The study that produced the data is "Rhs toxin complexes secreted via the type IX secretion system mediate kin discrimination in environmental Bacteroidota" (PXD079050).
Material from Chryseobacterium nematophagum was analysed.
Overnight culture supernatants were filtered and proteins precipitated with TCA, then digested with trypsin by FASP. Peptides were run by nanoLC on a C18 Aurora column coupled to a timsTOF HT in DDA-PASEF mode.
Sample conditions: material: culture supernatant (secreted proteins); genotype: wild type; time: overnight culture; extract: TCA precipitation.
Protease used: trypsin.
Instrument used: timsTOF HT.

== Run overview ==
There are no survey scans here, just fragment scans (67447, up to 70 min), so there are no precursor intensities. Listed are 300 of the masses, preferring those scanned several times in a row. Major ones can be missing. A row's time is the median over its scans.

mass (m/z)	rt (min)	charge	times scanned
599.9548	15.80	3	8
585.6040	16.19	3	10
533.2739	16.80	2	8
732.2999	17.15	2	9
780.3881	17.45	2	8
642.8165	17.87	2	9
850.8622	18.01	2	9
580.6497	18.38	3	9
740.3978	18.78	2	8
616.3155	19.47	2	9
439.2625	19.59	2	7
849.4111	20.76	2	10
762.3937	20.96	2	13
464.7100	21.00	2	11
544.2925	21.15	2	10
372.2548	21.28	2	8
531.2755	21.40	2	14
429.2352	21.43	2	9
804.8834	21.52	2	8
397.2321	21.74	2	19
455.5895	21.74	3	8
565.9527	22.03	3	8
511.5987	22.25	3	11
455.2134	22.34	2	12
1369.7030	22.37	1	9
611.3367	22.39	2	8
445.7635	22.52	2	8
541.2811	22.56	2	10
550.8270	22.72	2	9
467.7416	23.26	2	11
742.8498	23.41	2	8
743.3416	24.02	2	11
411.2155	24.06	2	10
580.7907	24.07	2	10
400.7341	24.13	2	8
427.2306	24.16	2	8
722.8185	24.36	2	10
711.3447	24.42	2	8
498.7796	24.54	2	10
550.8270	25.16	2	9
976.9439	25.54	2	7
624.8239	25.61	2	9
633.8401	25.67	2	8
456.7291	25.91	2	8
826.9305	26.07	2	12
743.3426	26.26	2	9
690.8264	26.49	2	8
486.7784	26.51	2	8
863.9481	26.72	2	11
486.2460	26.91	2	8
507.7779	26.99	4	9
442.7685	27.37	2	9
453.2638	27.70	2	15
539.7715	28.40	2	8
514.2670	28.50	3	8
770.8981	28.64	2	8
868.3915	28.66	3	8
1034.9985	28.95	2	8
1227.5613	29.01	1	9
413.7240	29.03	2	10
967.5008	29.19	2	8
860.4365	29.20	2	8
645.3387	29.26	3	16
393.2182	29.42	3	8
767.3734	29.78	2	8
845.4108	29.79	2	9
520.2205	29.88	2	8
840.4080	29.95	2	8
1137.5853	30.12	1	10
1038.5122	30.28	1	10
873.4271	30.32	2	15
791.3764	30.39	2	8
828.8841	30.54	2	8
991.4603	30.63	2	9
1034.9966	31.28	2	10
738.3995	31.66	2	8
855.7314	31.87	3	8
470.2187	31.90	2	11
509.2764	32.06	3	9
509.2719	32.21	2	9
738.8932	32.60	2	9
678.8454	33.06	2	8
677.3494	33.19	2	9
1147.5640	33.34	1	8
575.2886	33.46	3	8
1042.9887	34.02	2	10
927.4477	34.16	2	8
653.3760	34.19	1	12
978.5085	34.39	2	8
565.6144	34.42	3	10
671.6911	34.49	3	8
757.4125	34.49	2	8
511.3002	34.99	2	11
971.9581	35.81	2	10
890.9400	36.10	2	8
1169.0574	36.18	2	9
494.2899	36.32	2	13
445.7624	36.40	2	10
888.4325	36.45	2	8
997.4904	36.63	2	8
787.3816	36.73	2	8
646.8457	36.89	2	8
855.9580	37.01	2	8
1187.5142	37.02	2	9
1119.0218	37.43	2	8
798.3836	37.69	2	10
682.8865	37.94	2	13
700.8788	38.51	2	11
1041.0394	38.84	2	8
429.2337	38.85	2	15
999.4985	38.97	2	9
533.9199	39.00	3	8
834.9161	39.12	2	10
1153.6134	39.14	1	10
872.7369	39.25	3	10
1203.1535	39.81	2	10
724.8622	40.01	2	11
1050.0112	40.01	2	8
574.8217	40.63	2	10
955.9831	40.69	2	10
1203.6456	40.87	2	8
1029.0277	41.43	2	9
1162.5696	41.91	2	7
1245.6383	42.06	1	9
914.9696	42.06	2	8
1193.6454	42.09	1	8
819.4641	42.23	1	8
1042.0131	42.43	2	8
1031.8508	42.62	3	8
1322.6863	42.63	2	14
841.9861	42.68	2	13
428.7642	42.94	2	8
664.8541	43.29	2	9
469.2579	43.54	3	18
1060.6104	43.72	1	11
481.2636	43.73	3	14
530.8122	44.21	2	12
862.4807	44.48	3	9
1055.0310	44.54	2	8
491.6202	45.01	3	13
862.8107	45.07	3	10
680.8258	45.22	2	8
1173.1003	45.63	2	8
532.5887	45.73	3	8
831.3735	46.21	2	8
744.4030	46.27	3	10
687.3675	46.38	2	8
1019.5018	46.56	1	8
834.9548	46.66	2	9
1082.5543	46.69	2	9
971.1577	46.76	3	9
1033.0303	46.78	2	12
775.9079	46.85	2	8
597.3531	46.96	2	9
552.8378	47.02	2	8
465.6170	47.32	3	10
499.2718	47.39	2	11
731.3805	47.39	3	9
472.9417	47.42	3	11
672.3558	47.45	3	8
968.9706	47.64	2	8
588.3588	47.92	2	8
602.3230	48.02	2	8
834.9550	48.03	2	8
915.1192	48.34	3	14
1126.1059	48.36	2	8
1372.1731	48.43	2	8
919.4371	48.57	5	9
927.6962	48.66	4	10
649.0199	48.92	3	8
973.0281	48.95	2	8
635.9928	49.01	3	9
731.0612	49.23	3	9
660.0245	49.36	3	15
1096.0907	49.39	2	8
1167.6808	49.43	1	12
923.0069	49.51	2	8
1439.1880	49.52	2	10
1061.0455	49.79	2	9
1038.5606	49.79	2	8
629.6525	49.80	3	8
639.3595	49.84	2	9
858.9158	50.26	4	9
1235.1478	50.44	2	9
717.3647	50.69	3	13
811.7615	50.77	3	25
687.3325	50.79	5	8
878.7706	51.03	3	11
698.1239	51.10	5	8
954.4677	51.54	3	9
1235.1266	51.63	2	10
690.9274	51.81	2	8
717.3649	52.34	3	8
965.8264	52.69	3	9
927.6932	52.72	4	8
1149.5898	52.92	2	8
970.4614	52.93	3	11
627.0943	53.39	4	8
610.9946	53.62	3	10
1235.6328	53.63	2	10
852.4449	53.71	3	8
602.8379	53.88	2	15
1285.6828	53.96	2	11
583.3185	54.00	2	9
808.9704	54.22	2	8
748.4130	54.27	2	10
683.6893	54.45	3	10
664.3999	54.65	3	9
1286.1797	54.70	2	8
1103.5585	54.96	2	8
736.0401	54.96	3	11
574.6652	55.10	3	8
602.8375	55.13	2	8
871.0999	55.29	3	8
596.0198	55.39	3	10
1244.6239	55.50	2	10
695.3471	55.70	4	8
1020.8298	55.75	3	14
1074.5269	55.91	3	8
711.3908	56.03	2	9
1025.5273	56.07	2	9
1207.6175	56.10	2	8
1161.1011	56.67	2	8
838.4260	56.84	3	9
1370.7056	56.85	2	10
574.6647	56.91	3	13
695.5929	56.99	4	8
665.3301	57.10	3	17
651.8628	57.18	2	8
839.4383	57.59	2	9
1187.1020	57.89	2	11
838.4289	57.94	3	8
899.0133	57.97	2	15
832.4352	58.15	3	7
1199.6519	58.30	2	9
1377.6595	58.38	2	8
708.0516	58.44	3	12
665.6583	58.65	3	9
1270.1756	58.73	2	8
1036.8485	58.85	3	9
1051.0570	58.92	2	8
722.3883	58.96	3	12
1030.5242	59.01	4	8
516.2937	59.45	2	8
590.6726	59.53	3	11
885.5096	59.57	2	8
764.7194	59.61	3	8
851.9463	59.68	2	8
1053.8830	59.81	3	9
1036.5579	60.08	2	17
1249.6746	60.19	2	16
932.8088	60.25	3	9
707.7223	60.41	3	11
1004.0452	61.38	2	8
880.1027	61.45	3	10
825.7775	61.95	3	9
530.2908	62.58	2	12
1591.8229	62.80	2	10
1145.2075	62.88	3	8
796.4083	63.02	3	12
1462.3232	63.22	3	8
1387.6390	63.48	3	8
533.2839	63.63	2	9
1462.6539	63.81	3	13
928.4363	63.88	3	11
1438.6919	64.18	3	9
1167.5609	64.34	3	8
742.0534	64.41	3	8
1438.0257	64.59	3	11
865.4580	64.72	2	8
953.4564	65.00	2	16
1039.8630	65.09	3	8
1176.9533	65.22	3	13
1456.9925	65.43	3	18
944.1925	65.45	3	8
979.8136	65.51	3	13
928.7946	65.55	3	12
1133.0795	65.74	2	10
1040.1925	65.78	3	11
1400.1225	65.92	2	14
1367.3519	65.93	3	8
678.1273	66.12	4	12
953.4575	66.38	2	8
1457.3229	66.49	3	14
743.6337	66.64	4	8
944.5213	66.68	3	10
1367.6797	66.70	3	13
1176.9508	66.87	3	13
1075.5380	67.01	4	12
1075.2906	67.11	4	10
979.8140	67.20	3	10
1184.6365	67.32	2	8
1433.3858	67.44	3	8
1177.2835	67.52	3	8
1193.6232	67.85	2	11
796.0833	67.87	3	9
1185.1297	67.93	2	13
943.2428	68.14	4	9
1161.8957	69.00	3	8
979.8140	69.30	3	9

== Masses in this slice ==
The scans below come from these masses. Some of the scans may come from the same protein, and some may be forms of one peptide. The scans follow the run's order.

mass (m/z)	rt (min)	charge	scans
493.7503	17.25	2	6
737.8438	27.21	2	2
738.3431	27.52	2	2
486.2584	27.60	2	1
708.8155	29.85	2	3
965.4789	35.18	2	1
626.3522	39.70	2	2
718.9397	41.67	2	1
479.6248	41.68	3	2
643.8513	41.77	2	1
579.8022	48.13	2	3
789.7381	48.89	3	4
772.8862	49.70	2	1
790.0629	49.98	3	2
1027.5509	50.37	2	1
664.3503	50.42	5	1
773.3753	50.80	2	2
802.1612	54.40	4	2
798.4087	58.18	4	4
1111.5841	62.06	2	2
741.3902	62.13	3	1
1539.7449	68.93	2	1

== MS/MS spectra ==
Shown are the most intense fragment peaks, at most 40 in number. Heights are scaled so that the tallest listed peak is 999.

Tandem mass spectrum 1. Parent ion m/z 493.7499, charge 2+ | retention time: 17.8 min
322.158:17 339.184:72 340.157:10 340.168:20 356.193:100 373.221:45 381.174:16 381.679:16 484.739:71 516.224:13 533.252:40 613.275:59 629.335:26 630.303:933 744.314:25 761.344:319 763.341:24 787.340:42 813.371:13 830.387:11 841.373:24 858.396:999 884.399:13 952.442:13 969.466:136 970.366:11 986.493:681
Call: KPMPC(+57.02)PTR
ID confidence: confident
Source protein: Gliding motility-associated C-terminal domain-containing protein (D1632_12900, A0A3M7L6Z6)
Peak assignments: b3-H2O at 339.184, b3-NH3 at 340.168, y3-NH3 at 356.193, y3 at 373.221, y6++ at 381.174, p-H2O++ at 484.739, y4-NH3 at 516.224, y4 at 533.252, y5-NH3 at 613.275, y5 at 630.303, y6-NH3 at 744.314, y6 at 761.344, y7-NH3 at 841.373, y7 at 858.396, p at 986.493

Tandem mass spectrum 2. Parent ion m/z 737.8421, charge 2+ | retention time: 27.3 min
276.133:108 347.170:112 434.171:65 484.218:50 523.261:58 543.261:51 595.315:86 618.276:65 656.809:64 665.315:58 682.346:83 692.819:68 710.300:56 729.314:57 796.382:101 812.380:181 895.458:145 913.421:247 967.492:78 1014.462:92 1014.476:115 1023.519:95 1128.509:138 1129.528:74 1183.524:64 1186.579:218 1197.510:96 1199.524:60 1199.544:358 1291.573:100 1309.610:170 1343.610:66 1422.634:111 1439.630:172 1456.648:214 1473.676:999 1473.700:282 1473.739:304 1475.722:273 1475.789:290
Call: FQANTTGC(+57.02)YSVAR
ID confidence: confident
Source protein: Gliding motility-associated C-terminal domain-containing protein (D1632_12900, A0A3M7L6Z6)
Peak assignments: b2 at 276.133, b3 at 347.170, y5 at 595.315, p-NH3++ at 729.314, y7 at 812.380, y8 at 913.421, y9 at 1014.462, y10 at 1128.509, y11 at 1199.544, y12-H2O at 1309.610

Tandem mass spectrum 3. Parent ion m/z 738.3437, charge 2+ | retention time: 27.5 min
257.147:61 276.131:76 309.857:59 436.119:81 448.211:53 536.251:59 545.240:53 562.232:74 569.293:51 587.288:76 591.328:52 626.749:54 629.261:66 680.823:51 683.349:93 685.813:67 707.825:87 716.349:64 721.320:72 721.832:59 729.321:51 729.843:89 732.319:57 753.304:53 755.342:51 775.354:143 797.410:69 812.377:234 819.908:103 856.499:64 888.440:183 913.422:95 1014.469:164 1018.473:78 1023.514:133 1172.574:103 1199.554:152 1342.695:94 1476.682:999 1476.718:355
Call: FQANTTGC(+57.02)YSVAR via the M+1 peak
ID confidence: probable
Source protein: Gliding motility-associated C-terminal domain-containing protein (D1632_12900, A0A3M7L6Z6)
Peak assignments: b2 at 276.131, y8-H2O++ at 448.211, b5-NH3 at 545.240, p-NH3++ at 729.321, y6 at 755.342, y7 at 812.377, y8 at 913.422, y9 at 1014.469, y11 at 1199.554

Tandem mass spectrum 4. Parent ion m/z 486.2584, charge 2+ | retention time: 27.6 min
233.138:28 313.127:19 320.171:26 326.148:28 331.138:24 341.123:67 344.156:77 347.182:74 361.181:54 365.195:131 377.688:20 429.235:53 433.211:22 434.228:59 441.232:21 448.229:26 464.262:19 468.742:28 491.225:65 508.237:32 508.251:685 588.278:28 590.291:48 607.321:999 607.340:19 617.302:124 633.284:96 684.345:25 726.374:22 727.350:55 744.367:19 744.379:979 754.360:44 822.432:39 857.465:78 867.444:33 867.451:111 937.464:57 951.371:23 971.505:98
Call: NLHVFGER
ID confidence: confident
Source protein: Gliding motility-associated C-terminal domain-containing protein (D1632_12900, A0A3M7L6Z6)
Peak assignments: y3-NH3 at 344.156, b3-H2O at 347.182, y3 at 361.181, b3 at 365.195, y7++ at 429.235, int. VFGE at 433.211, b4 at 464.262, y4-NH3 at 491.225, y4 at 508.251, y5-NH3 at 590.291, y5 at 607.321, y6-H2O at 726.374, y6-NH3 at 727.350, y6 at 744.379, y7 at 857.465, p at 971.505

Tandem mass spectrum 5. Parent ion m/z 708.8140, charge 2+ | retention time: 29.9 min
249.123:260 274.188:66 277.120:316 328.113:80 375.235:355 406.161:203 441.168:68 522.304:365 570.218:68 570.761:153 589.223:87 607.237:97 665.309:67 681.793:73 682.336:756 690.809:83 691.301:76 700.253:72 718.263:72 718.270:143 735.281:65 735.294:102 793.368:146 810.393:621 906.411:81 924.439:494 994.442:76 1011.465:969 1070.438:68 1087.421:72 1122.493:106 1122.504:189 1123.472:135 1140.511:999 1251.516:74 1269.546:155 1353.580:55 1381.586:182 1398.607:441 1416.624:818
Call: FEESNQC(+57.02)FTVR
ID confidence: confident
Source protein: Gliding motility-associated C-terminal domain-containing protein (D1632_12900, A0A3M7L6Z6)
Peak assignments: a2 at 249.123, y2 at 274.188, b2 at 277.120, y3 at 375.235, b3 at 406.161, y4 at 522.304, y9++ at 570.761, b5-H2O at 589.223, b5 at 607.237, y5-NH3 at 665.309, y5 at 682.336, b6-NH3 at 718.270, b6 at 735.294, y6-NH3 at 793.368, y6 at 810.393, y7 at 924.439, y8-NH3 at 994.442, y8 at 1011.465, y9-H2O at 1122.504, y9 at 1140.511, y10 at 1269.546, p at 1416.624

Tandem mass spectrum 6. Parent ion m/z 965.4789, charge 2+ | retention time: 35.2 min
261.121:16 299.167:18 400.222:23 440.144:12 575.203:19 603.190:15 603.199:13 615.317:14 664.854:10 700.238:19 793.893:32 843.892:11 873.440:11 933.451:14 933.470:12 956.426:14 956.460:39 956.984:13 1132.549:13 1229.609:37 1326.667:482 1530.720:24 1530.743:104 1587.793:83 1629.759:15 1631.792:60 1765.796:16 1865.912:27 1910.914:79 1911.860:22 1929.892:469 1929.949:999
Call: NAITPNGDNMNDKWIVK
ID confidence: possible
Source protein: Gliding motility-associated C-terminal domain-containing protein (D1632_12900, A0A3M7L6Z6), if the peptide is right
Peak assignments: b3 at 299.167, b4 at 400.222, p-H2O++ at 956.460, y13 at 1530.743, y14 at 1631.792, p at 1929.949

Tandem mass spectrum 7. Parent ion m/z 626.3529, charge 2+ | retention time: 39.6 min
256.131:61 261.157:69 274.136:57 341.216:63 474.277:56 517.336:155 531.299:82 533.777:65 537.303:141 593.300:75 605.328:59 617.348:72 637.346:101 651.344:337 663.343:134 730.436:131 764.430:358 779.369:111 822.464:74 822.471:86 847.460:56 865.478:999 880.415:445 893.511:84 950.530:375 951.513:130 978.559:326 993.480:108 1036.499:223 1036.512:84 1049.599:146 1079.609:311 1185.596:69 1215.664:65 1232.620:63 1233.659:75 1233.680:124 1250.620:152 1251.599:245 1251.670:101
Call: TATLTLNYLNK
ID confidence: confident
Source protein: Gliding motility-associated C-terminal domain-containing protein (D1632_12900, A0A3M7L6Z6)
Peak assignments: b3-H2O at 256.131, y2 at 261.157, b3 at 274.136, y9-H2O++ at 531.299, y4 at 537.303, p-H2O++ at 617.348, y5 at 651.344, y6 at 764.430, y7-H2O at 847.460, y7 at 865.478, y8 at 978.559, y9 at 1079.609
Likely also present: NSVGYNVGLSLK, 2+, precursor 625.84. Ions: y5 at 517.336, y8 at 893.511, y9 at 950.530, y10 at 1049.599

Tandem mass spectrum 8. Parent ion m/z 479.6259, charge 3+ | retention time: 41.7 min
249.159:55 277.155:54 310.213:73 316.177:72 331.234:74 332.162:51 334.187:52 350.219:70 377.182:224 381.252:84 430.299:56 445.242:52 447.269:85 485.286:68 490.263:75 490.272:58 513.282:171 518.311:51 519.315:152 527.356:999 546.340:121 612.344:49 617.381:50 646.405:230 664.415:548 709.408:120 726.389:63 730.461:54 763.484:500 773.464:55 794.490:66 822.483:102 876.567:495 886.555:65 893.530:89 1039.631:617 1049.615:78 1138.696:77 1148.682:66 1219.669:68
Call: AINVYLVHPVIAK
ID confidence: confident
Source protein: Gliding motility-associated C-terminal domain-containing protein (D1632_12900, A0A3M7L6Z6)
Peak assignments: int. YL-CO at 249.159, int. YL at 277.155, int. PVI at 310.213, y3 at 331.234, int. VHP at 334.187, int. LVH at 350.219, int. NVY at 377.182, int. PVIA at 381.252, y4 at 430.299, int. LVHP at 447.269, int. YLVH at 513.282, y5 at 527.356, y6 at 664.415, y7 at 763.484, b7 at 773.464, y8 at 876.567, y9 at 1039.631, y10 at 1138.696

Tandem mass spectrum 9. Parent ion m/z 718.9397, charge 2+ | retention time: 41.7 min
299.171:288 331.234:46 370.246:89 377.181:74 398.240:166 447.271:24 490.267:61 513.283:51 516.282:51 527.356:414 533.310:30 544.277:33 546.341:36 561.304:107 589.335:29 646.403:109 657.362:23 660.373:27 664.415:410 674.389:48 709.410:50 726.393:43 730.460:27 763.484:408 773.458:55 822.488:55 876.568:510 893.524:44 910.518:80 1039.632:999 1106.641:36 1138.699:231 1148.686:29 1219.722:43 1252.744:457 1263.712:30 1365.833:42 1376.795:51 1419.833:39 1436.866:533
The same neutral mass as scan 8, in a different charge state and at about the same time. Recurring here: scan 8's b7, y3, y5, y6, y7, y8, y9 and y10.
Call: AINVYLVHPVIAK
ID confidence: confident
Source protein: Gliding motility-associated C-terminal domain-containing protein (D1632_12900, A0A3M7L6Z6)
Peak assignments: b3 at 299.171, y3 at 331.234, a4 at 370.246, int. NVY at 377.181, b4 at 398.240, int. LVHP at 447.271, int. INVY at 490.267, int. YLVH at 513.283, y5 at 527.356, a5 at 533.310, b5-NH3 at 544.277, b5 at 561.304, b6-NH3 at 657.362, y6 at 664.415, b6 at 674.389, y7 at 763.484, b7 at 773.458, y8 at 876.568, b8 at 910.518, y9 at 1039.632, b10 at 1106.641, y10 at 1138.699, b11 at 1219.722, y11 at 1252.744, y12 at 1365.833, p at 1436.866

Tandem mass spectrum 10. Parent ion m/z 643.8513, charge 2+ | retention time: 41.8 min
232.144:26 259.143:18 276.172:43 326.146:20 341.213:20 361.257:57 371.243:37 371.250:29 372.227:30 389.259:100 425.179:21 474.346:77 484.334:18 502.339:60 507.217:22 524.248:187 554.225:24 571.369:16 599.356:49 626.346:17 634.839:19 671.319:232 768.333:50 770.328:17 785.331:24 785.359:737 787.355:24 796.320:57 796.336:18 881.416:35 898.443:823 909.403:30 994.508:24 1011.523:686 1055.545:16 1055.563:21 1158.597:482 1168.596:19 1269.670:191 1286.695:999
Call: KFIINFYEGR
ID confidence: confident
Source protein: Gliding motility-associated C-terminal domain-containing protein (D1632_12900, A0A3M7L6Z6)
Peak assignments: y2 at 232.144, b2-NH3 at 259.143, b2 at 276.172, a3 at 361.257, b3-H2O at 371.243, b3-NH3 at 372.227, b3 at 389.259, a4 at 474.346, b4-H2O at 484.334, b4 at 502.339, y4-NH3 at 507.217, y4 at 524.248, int. NFYE at 554.225, b5-NH3 at 599.356, p-H2O++ at 634.839, y5 at 671.319, y6-NH3 at 768.333, y6 at 785.359, y7-NH3 at 881.416, y7 at 898.443, y8-NH3 at 994.508, y8 at 1011.523, b8 at 1055.563, y9 at 1158.597, p at 1286.695

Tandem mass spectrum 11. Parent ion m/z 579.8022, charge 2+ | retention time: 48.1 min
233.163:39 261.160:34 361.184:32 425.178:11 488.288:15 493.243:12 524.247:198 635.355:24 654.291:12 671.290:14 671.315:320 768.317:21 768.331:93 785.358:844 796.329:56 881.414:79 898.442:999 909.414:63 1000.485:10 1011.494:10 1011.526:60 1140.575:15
Against scan 10, this peptide measures about 128.10 Da lighter. Recurring here: that scan's y4, y5, y6, y7 and y8. Shifted by that mass: scan 10's b3 to 261.160 (b2 here).
Call: FIINFYEGR
ID confidence: confident
Source protein: Gliding motility-associated C-terminal domain-containing protein (D1632_12900, A0A3M7L6Z6)
Peak assignments: a2 at 233.163, b2 at 261.160, y3 at 361.184, b4 at 488.288, y4 at 524.247, b5 at 635.355, y5-NH3 at 654.291, y5 at 671.315, y6-NH3 at 768.331, y6 at 785.358, y7-NH3 at 881.414, y7 at 898.442, y8 at 1011.526

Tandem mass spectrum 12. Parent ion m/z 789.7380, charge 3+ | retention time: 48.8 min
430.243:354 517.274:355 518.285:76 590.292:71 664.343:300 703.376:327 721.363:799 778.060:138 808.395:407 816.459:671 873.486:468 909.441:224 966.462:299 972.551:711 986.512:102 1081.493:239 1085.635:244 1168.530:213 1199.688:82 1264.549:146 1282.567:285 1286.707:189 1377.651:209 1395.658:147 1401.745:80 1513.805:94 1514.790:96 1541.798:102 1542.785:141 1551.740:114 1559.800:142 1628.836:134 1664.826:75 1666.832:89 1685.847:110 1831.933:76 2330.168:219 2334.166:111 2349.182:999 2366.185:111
Call: KFENALIGVINSDGTSGFSPASR
ID confidence: possible
Not ruled out: KFENALIGVLNSDGTSGFSPASR (possible)
The I/L forms fit the peaks equally well.
Source protein: Gliding motility-associated C-terminal domain-containing protein (D1632_12900, A0A3M7L6Z6)
Peak assignments for the leading candidate: y4 at 430.243, y5 at 517.274, b5 at 590.292, y6 at 664.343, b6 at 703.376, y7 at 721.363, y8 at 808.395, b7 at 816.459, b8 at 873.486, y9 at 909.441, y10 at 966.462, b9 at 972.551, y11 at 1081.493, b10 at 1085.635, y12 at 1168.530, b11 at 1199.688, y13-H2O at 1264.549, y13 at 1282.567, b12 at 1286.707, y14-H2O at 1377.651, y14 at 1395.658, b13 at 1401.745, b15-H2O at 1541.798, b15-NH3 at 1542.785, y16 at 1551.740, b15 at 1559.800, b16-H2O at 1628.836, y17 at 1664.826, b17-H2O at 1685.847, y19-NH3 at 1831.933

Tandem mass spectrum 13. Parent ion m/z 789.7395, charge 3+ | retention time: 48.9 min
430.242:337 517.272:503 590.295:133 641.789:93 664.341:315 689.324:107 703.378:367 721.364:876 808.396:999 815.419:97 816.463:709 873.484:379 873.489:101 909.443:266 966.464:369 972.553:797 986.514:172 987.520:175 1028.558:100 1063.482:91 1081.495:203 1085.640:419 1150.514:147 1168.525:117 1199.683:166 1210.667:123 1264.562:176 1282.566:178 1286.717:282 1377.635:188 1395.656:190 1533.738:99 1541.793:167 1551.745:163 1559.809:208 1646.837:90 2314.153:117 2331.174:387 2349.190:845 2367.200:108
Call: KFENALIGVINSDGTSGFSPASR
ID confidence: possible
Not ruled out: KFENALIGVLNSDGTSGFSPASR (possible)
The I/L forms fit the peaks equally well.
Source protein: Gliding motility-associated C-terminal domain-containing protein (D1632_12900, A0A3M7L6Z6)
Peak assignments for the leading candidate: y4 at 430.242, y5 at 517.272, b5 at 590.295, y13++ at 641.789, y6 at 664.341, y14-H2O++ at 689.324, b6 at 703.378, y7 at 721.364, y8 at 808.396, b16-NH3++ at 815.419, b7 at 816.463, b8 at 873.484, y9 at 909.443, y10 at 966.464, b9 at 972.553, y11-H2O at 1063.482, y11 at 1081.495, b10 at 1085.640, y12-H2O at 1150.514, y12 at 1168.525, b11 at 1199.683, y13-H2O at 1264.562, y13 at 1282.566, b12 at 1286.717, y14-H2O at 1377.635, y14 at 1395.656, y16-H2O at 1533.738, b15-H2O at 1541.793, y16 at 1551.745, b15 at 1559.809, b16 at 1646.837, p at 2367.200

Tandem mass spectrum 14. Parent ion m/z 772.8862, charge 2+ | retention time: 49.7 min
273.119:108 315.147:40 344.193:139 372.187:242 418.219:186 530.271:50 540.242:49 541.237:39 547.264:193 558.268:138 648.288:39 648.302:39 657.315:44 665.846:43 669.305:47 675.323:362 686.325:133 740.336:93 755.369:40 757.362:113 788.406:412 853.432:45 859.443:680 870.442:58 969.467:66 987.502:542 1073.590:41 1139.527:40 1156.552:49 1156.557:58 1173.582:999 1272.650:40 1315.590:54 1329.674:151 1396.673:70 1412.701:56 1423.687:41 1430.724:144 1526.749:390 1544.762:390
Call: NTGVWQALQEGWR
ID confidence: confident
Source protein: Gliding motility-associated C-terminal domain-containing protein (D1632_12900, A0A3M7L6Z6)
Peak assignments: b3 at 273.119, int. WQ at 315.147, a4 at 344.193, b4 at 372.187, y3 at 418.219, a5 at 530.271, b5-NH3 at 541.237, y4 at 547.264, b5 at 558.268, y5-H2O at 657.315, b6-NH3 at 669.305, y5 at 675.323, b6 at 686.325, b7-NH3 at 740.336, b7 at 757.362, y6 at 788.406, y7 at 859.443, b8 at 870.442, y8 at 987.502, y9-NH3 at 1156.552, y9 at 1173.582, y10 at 1272.650, y11 at 1329.674, y12-H2O at 1412.701, y12 at 1430.724, p at 1544.762

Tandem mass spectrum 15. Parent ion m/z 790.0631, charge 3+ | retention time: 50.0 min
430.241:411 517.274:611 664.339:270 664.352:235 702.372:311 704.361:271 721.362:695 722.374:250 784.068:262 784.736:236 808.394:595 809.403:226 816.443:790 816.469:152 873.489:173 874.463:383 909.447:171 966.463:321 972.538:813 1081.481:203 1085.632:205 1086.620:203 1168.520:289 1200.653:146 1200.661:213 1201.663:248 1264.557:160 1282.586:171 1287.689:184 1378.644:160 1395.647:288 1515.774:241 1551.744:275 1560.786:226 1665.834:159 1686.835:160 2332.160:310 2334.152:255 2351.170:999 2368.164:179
Call: KFEN(+0.98)ALIGVINSDGTSGFSPASR
ID confidence: probable
Source protein: Gliding motility-associated C-terminal domain-containing protein (D1632_12900, A0A3M7L6Z6)
Peak assignments: y4 at 430.241, y5 at 517.274, y6 at 664.339, b6 at 704.361, y7 at 721.362, p-H2O+++ at 784.068, y8 at 808.394, y8 isotope at 809.403, b8 at 874.463, y9 at 909.447, y10 at 966.463, y11 at 1081.481, b10 at 1086.620, y12 at 1168.520, b11 at 1200.661, b11 isotope at 1201.663, y13-H2O at 1264.557, b12 at 1287.689, y14 at 1395.647, y16 at 1551.744, b15 at 1560.786, b17-H2O at 1686.835, p at 2368.164

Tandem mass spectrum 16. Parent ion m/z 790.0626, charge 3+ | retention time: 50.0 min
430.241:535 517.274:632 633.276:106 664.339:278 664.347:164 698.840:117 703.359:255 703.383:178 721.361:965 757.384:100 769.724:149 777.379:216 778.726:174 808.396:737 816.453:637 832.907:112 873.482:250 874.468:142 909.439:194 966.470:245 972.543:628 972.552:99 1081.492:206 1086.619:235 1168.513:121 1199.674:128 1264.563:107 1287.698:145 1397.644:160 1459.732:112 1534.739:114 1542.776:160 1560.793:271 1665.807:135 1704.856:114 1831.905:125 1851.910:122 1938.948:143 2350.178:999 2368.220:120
Call: KFENALIGVLN(+0.98)SDGTSGFSPASR
ID confidence: unlikely
Not ruled out: KFENALIGVIN(+0.98)SDGTSGFSPASR (unlikely)
The I/L forms fit the peaks equally well.
Source protein: Gliding motility-associated C-terminal domain-containing protein (D1632_12900, A0A3M7L6Z6), if the peptide is right
Peak assignments for the leading candidate: y4 at 430.241, y5 at 517.274, y13-H2O++ at 633.276, y6 at 664.339, y7-H2O at 703.359, b6 at 703.383, y7 at 721.361, y8 at 808.396, b7 at 816.453, b8 at 873.482, y9 at 909.439, y10 at 966.470, b9 at 972.552, y11 at 1081.492, y12 at 1168.513, b12 at 1287.698, b14 at 1459.732, b15-H2O at 1542.776, b15 at 1560.793, y17 at 1665.807, b17 at 1704.856, y19-H2O at 1831.905, b18 at 1851.910, b19 at 1938.948

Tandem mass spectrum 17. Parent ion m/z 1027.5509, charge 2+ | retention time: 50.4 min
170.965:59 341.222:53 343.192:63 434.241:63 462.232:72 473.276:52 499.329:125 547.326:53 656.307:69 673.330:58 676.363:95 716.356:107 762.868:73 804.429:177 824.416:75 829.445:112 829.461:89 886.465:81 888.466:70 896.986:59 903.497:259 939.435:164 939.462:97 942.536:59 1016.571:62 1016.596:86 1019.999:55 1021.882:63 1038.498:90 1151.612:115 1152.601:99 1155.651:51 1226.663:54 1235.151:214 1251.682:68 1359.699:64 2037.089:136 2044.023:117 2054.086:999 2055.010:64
Call: IQGYITQVLVDEGQYVTK
ID confidence: probable
Source protein: Efflux RND transporter periplasmic adaptor subunit (D1632_10580, A0A3M7LCS3)
Peak assignments: a4 at 434.241, b4 at 462.232, b6 at 676.363, b7 at 804.429, y7 at 824.416, b8-NH3 at 886.465, b8 at 903.497, y8 at 939.435, b9 at 1016.571, y9 at 1038.498, y10 at 1151.612, b12 at 1359.699

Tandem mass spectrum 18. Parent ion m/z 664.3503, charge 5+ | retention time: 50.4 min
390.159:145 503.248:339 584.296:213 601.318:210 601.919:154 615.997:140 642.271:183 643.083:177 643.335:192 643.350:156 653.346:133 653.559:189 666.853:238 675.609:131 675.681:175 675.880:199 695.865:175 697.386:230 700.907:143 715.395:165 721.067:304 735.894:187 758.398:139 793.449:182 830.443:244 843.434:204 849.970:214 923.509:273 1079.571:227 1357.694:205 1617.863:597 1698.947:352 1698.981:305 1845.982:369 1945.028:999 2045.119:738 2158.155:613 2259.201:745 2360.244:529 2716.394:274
Call: SSSQIVLNETTNVVEVFIDKKPMPC(+57.02)PTRK
ID confidence: confident
Source protein: Gliding motility-associated C-terminal domain-containing protein (D1632_12900, A0A3M7L6Z6)
Peak assignments: b4 at 390.159, b5 at 503.248, b6-H2O at 584.296, y15+++ at 615.997, y5-H2O at 643.335, b7-H2O at 697.386, b7 at 715.395, y12++ at 735.894, y6 at 758.398, y21+++ at 830.443, y14-H2O++ at 849.970, y18++ at 1079.571, y11 at 1357.694, y13 at 1617.863, y14-H2O at 1698.947, y15 at 1845.982, y16 at 1945.028, y18 at 2158.155, y19 at 2259.201, y20 at 2360.244, y23 at 2716.394

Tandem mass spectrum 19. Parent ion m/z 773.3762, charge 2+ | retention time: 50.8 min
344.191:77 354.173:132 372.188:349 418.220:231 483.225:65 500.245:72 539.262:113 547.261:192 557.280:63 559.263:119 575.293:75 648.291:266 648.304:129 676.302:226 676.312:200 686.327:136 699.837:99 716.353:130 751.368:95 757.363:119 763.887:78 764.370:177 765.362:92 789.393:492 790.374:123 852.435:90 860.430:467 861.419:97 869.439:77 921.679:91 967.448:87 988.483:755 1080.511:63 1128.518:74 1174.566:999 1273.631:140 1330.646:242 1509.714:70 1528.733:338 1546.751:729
Compared with scan 14, this peptide measures about 0.98 Da heavier. The peaks in common include that scan's b4, b6, b7, y3 and y4. Moved by the same mass: that scan's y5 to 676.302, y6 to 789.393, y7 to 860.430, y8 to 988.483, y9 to 1174.566.
Call: NTGVWQALQ(+0.98)EGWR
ID confidence: confident
Source protein: Gliding motility-associated C-terminal domain-containing protein (D1632_12900, A0A3M7L6Z6)
Peak assignments: a4 at 344.191, b4-H2O at 354.173, b4 at 372.188, y3 at 418.220, y4 at 547.261, y5 at 676.302, b6 at 686.327, y12++ at 716.353, b7 at 757.363, p-H2O++ at 764.370, y6 at 789.393, b8-H2O at 852.435, y7 at 860.430, y8 at 988.483, b10 at 1128.518, y9 at 1174.566, y10 at 1273.631, y11 at 1330.646

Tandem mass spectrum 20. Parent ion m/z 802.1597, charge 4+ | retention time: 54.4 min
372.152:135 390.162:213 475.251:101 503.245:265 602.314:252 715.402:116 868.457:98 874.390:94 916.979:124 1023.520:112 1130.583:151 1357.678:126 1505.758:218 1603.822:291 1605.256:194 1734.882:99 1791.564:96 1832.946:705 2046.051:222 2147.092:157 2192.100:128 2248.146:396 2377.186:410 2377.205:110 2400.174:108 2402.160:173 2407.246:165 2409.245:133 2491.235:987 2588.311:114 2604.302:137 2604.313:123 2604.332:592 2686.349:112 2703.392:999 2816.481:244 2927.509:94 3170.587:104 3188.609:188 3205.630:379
Against scan 18, this peptide measures about 112.11 Da lighter. The peaks in common include scan 18's b4, b5 and b7. Shifted by that mass, divided by the ion's charge: that scan's y13 to 1505.758 (y12 here), y16 to 1832.946 (y15 here), y18 to 2046.051 (y17 here), y18++ to 1023.520 (y17++ here), y19 to 2147.092 (y18 here).
Call: SSSQIVLNETTNVVEVFIDKKPM(+15.99)PC(+57.02)PTR
ID confidence: probable
Source protein: Gliding motility-associated C-terminal domain-containing protein (D1632_12900, A0A3M7L6Z6)
Peak assignments: b4-H2O at 372.152, b4 at 390.162, a5 at 475.251, b5 at 503.245, b6 at 602.314, b7 at 715.402, y7 at 874.390, y15++ at 916.979, y17++ at 1023.520, y9 at 1130.583, y12 at 1505.758, y15 at 1832.946, y17 at 2046.051, y18 at 2147.092, y19 at 2248.146, y20 at 2377.186, y21 at 2491.235, y22 at 2604.313, y23-NH3 at 2686.349, y23 at 2703.392, y24 at 2816.481, y25-NH3 at 2927.509, p at 3205.630

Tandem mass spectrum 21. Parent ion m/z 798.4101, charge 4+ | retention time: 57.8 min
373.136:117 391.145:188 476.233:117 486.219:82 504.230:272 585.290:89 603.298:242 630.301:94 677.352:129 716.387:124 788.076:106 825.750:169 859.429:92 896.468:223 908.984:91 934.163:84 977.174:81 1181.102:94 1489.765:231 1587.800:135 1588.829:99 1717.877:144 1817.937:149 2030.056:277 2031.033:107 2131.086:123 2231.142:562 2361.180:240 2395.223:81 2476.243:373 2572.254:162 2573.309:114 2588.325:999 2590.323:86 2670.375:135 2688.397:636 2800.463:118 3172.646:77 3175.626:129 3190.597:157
Call: SSSQ(+0.98)IVLNETTNVVEVFIDKKPMPC(+57.02)PTR
ID confidence: probable
Source protein: Gliding motility-associated C-terminal domain-containing protein (D1632_12900, A0A3M7L6Z6)
Peak assignments: b4-H2O at 373.136, b4 at 391.145, a5 at 476.233, b5-H2O at 486.219, b5 at 504.230, b6-H2O at 585.290, b6 at 603.298, y5 at 630.301, y17+++ at 677.352, b7 at 716.387, y21+++ at 825.750, y23+++ at 896.468, y15++ at 908.984, y24+++ at 934.163, y25+++ at 977.174, y20++ at 1181.102, y12 at 1489.765, y13 at 1588.829, y14 at 1717.877, y17 at 2030.056, y18 at 2131.086, y20 at 2361.180, y22 at 2588.325, y23-NH3 at 2670.375, y24 at 2800.463, p at 3190.597

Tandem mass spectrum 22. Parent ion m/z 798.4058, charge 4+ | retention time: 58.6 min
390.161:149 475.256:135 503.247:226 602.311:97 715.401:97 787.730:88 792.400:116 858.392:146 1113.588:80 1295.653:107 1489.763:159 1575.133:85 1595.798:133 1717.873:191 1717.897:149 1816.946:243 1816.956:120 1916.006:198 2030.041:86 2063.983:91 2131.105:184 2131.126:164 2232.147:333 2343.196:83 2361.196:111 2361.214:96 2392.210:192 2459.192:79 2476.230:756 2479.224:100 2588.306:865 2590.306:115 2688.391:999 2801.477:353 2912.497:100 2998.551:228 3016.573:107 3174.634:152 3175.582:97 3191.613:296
The same precursor as scan 21. A modification may sit on another residue here, which would move the fragments between the two sites. The peaks in common include scan 21's y12, y14, y17, y18 and y20.
Call: SSSQIVLN(+0.98)ETTNVVEVFIDKKPMPC(+57.02)PTR
ID confidence: likely
Not ruled out: SSSQIVLNETTNVVEVFIDKKPMPC(+57.02)PTR via the M+1 peak (unlikely); SSSQIVLNETTN(+0.98)VVEVFIDKKPMPC(+57.02)PTR (unlikely)
Source protein: Gliding motility-associated C-terminal domain-containing protein (D1632_12900, A0A3M7L6Z6)
Peak assignments for the leading candidate: b4 at 390.161, int. VEVF at 475.256, b5 at 503.247, b6 at 602.311, b7 at 715.401, y20+++ at 787.730, y7 at 858.392, y12 at 1489.763, y14 at 1717.873, y15 at 1816.946, y16 at 1916.006, y17 at 2030.041, y18 at 2131.105, y19 at 2232.147, y20-H2O at 2343.196, y20 at 2361.196, y21-NH3 at 2459.192, y21 at 2476.230, y23 at 2688.391, y24 at 2801.477, y25-NH3 at 2912.497, y26-H2O at 2998.551, y26 at 3016.573

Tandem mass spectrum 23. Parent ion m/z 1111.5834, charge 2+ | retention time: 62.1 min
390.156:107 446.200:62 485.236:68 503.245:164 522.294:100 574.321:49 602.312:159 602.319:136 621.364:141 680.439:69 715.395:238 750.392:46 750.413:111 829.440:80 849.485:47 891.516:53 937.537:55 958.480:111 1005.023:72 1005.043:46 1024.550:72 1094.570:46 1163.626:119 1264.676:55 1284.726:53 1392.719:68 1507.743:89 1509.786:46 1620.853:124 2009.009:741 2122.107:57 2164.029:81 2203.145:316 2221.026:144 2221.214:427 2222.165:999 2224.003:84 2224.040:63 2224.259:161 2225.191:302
Compared with scan 18, this peptide measures about 1095.56 Da lighter. Shared peaks include scan 18's b4, b5 and b7. Shifted by that mass: scan 18's y13 to 522.294 (y4 here), y15 to 750.413 (y6 here), y19 to 1163.626 (y10 here), y20 to 1264.676 (y11 here), y23 to 1620.853 (y14 here).
Call: SSSQIVLNETTNVVEVFIDK
ID confidence: confident
Source protein: Gliding motility-associated C-terminal domain-containing protein (D1632_12900, A0A3M7L6Z6)
Peak assignments: b4 at 390.156, b5-H2O at 485.236, b5 at 503.245, y4 at 522.294, a6 at 574.321, b6 at 602.312, y5 at 621.364, b7 at 715.395, y6 at 750.413, b8 at 829.440, y7 at 849.485, b9 at 958.480, y18++ at 1024.550, y10 at 1163.626, y11 at 1264.676, y13 at 1507.743, y14 at 1620.853, p at 2222.165

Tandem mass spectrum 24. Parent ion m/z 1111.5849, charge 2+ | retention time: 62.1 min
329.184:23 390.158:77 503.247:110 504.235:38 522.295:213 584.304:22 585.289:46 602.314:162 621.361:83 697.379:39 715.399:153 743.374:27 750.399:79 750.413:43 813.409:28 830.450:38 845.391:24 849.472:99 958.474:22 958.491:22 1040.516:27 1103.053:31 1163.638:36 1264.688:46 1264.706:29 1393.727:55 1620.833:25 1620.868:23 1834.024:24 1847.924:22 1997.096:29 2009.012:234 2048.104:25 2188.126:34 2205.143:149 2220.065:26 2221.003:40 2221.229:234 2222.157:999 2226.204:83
Same precursor as scan 23 and at about the same time. Recurring here: scan 23's b9, y4, y5, y6, y7, y10, y11 and y14.
Call: SSSQIVLNETTNVVEVFIDK
ID confidence: confident
Source protein: Gliding motility-associated C-terminal domain-containing protein (D1632_12900, A0A3M7L6Z6)
Peak assignments: int. SQI at 329.184, b4 at 390.158, b5 at 503.247, y4 at 522.295, b6-H2O at 584.304, b6-NH3 at 585.289, b6 at 602.314, y5 at 621.361, b7-H2O at 697.379, b7 at 715.399, y6 at 750.399, y7 at 849.472, b9 at 958.491, p-NH3++ at 1103.053, y10 at 1163.638, y11 at 1264.688, y12 at 1393.727, y14 at 1620.833, b17 at 1847.924, y18 at 2048.104, p at 2222.157

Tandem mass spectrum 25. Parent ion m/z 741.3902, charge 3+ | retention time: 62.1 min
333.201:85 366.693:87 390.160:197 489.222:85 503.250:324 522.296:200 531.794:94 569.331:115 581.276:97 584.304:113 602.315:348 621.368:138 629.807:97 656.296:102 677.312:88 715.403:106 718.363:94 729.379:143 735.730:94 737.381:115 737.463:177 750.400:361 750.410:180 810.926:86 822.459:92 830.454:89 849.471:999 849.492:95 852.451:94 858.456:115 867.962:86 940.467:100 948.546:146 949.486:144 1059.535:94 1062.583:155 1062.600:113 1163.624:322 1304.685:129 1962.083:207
The same neutral mass as scan 23, in a different charge state and at about the same time. Recurring here: that scan's b5, b6, b7, y4, y5, y6, y7 and y10.
Call: SSSQIVLNETTNVVEVFIDK
ID confidence: confident
Source protein: Gliding motility-associated C-terminal domain-containing protein (D1632_12900, A0A3M7L6Z6)
Peak assignments: b4 at 390.160, b5 at 503.250, y4 at 522.296, y9++ at 531.794, b6-H2O at 584.304, b6 at 602.315, y5 at 621.368, b7 at 715.403, y6 at 750.400, y14++ at 810.926, y7 at 849.471, b9-H2O at 940.467, y8 at 948.546, b10 at 1059.535, y9 at 1062.583, y10 at 1163.624

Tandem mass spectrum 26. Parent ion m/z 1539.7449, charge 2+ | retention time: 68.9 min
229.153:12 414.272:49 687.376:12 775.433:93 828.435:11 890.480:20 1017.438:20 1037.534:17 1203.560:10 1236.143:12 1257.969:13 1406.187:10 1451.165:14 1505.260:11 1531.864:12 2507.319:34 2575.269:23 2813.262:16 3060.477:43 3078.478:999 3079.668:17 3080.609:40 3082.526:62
Call: FNIC(+57.02)GNSELTLTDTFNLTFDPTYPVAK
ID confidence: possible
Source protein: Gliding motility-associated C-terminal domain-containing protein (D1632_12900, A0A3M7L6Z6), if the peptide is right
Peak assignments: y4 at 414.272, y7 at 775.433, b9-H2O at 1017.438, y9 at 1037.534, p at 3078.478

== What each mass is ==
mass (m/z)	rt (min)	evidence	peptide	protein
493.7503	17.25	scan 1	KPMPC(+57.02)PTR	Gliding motility-associated C-terminal domain-containing protein (A0A3M7L6Z6)
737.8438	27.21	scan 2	FQANTTGC(+57.02)YSVAR	Gliding motility-associated C-terminal domain-containing protein (A0A3M7L6Z6)
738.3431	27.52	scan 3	FQANTTGC(+57.02)YSVAR via the M+1 peak	Gliding motility-associated C-terminal domain-containing protein (A0A3M7L6Z6)
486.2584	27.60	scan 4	NLHVFGER	Gliding motility-associated C-terminal domain-containing protein (A0A3M7L6Z6)
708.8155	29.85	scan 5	FEESNQC(+57.02)FTVR	Gliding motility-associated C-terminal domain-containing protein (A0A3M7L6Z6)
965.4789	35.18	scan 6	NAITPNGDNMNDKWIVK (uncertain)	Gliding motility-associated C-terminal domain-containing protein (A0A3M7L6Z6), if the peptide is right
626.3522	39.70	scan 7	TATLTLNYLNK	Gliding motility-associated C-terminal domain-containing protein (A0A3M7L6Z6)
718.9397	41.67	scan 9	AINVYLVHPVIAK	Gliding motility-associated C-terminal domain-containing protein (A0A3M7L6Z6)
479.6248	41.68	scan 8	AINVYLVHPVIAK	Gliding motility-associated C-terminal domain-containing protein (A0A3M7L6Z6)
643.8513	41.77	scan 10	KFIINFYEGR	Gliding motility-associated C-terminal domain-containing protein (A0A3M7L6Z6)
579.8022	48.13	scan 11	FIINFYEGR	Gliding motility-associated C-terminal domain-containing protein (A0A3M7L6Z6)
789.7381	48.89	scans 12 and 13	KFENALIGVINSDGTSGFSPASR (I or L uncertain)	Gliding motility-associated C-terminal domain-containing protein (A0A3M7L6Z6)
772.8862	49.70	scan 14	NTGVWQALQEGWR	Gliding motility-associated C-terminal domain-containing protein (A0A3M7L6Z6)
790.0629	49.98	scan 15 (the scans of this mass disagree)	KFEN(+0.98)ALIGVINSDGTSGFSPASR	Gliding motility-associated C-terminal domain-containing protein (A0A3M7L6Z6)
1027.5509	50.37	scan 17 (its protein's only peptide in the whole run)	IQGYITQVLVDEGQYVTK	Efflux RND transporter periplasmic adaptor subunit (A0A3M7LCS3) (rests on one peptide)
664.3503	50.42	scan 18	SSSQIVLNETTNVVEVFIDKKPMPC(+57.02)PTRK	Gliding motility-associated C-terminal domain-containing protein (A0A3M7L6Z6)
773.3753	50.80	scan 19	NTGVWQALQ(+0.98)EGWR	Gliding motility-associated C-terminal domain-containing protein (A0A3M7L6Z6)
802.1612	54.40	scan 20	SSSQIVLNETTNVVEVFIDKKPM(+15.99)PC(+57.02)PTR	Gliding motility-associated C-terminal domain-containing protein (A0A3M7L6Z6)
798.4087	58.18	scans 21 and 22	SSSQ(+0.98)IVLNETTNVVEVFIDKKPMPC(+57.02)PTR	Gliding motility-associated C-terminal domain-containing protein (A0A3M7L6Z6)
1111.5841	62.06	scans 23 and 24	SSSQIVLNETTNVVEVFIDK	Gliding motility-associated C-terminal domain-containing protein (A0A3M7L6Z6)
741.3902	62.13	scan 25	SSSQIVLNETTNVVEVFIDK	Gliding motility-associated C-terminal domain-containing protein (A0A3M7L6Z6)
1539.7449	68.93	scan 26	FNIC(+57.02)GNSELTLTDTFNLTFDPTYPVAK (uncertain)	Gliding motility-associated C-terminal domain-containing protein (A0A3M7L6Z6), if the peptide is right

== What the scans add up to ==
- Scans 1, 2, 3, 4, 5, 7, 8, 9, 10, 11, 12, 13, 14, 15, 18, 19, 20, 21, 22, 23, 24 and 25: 13 peptides of Gliding motility-associated C-terminal domain-containing protein (D1632_12900, A0A3M7L6Z6). These scans cover residues 178-187, 195-258, 404-414, 671-694, 955-967 and 1332-1339 of its 1400 residues. Scans 6, 16 and 26 may belong here too.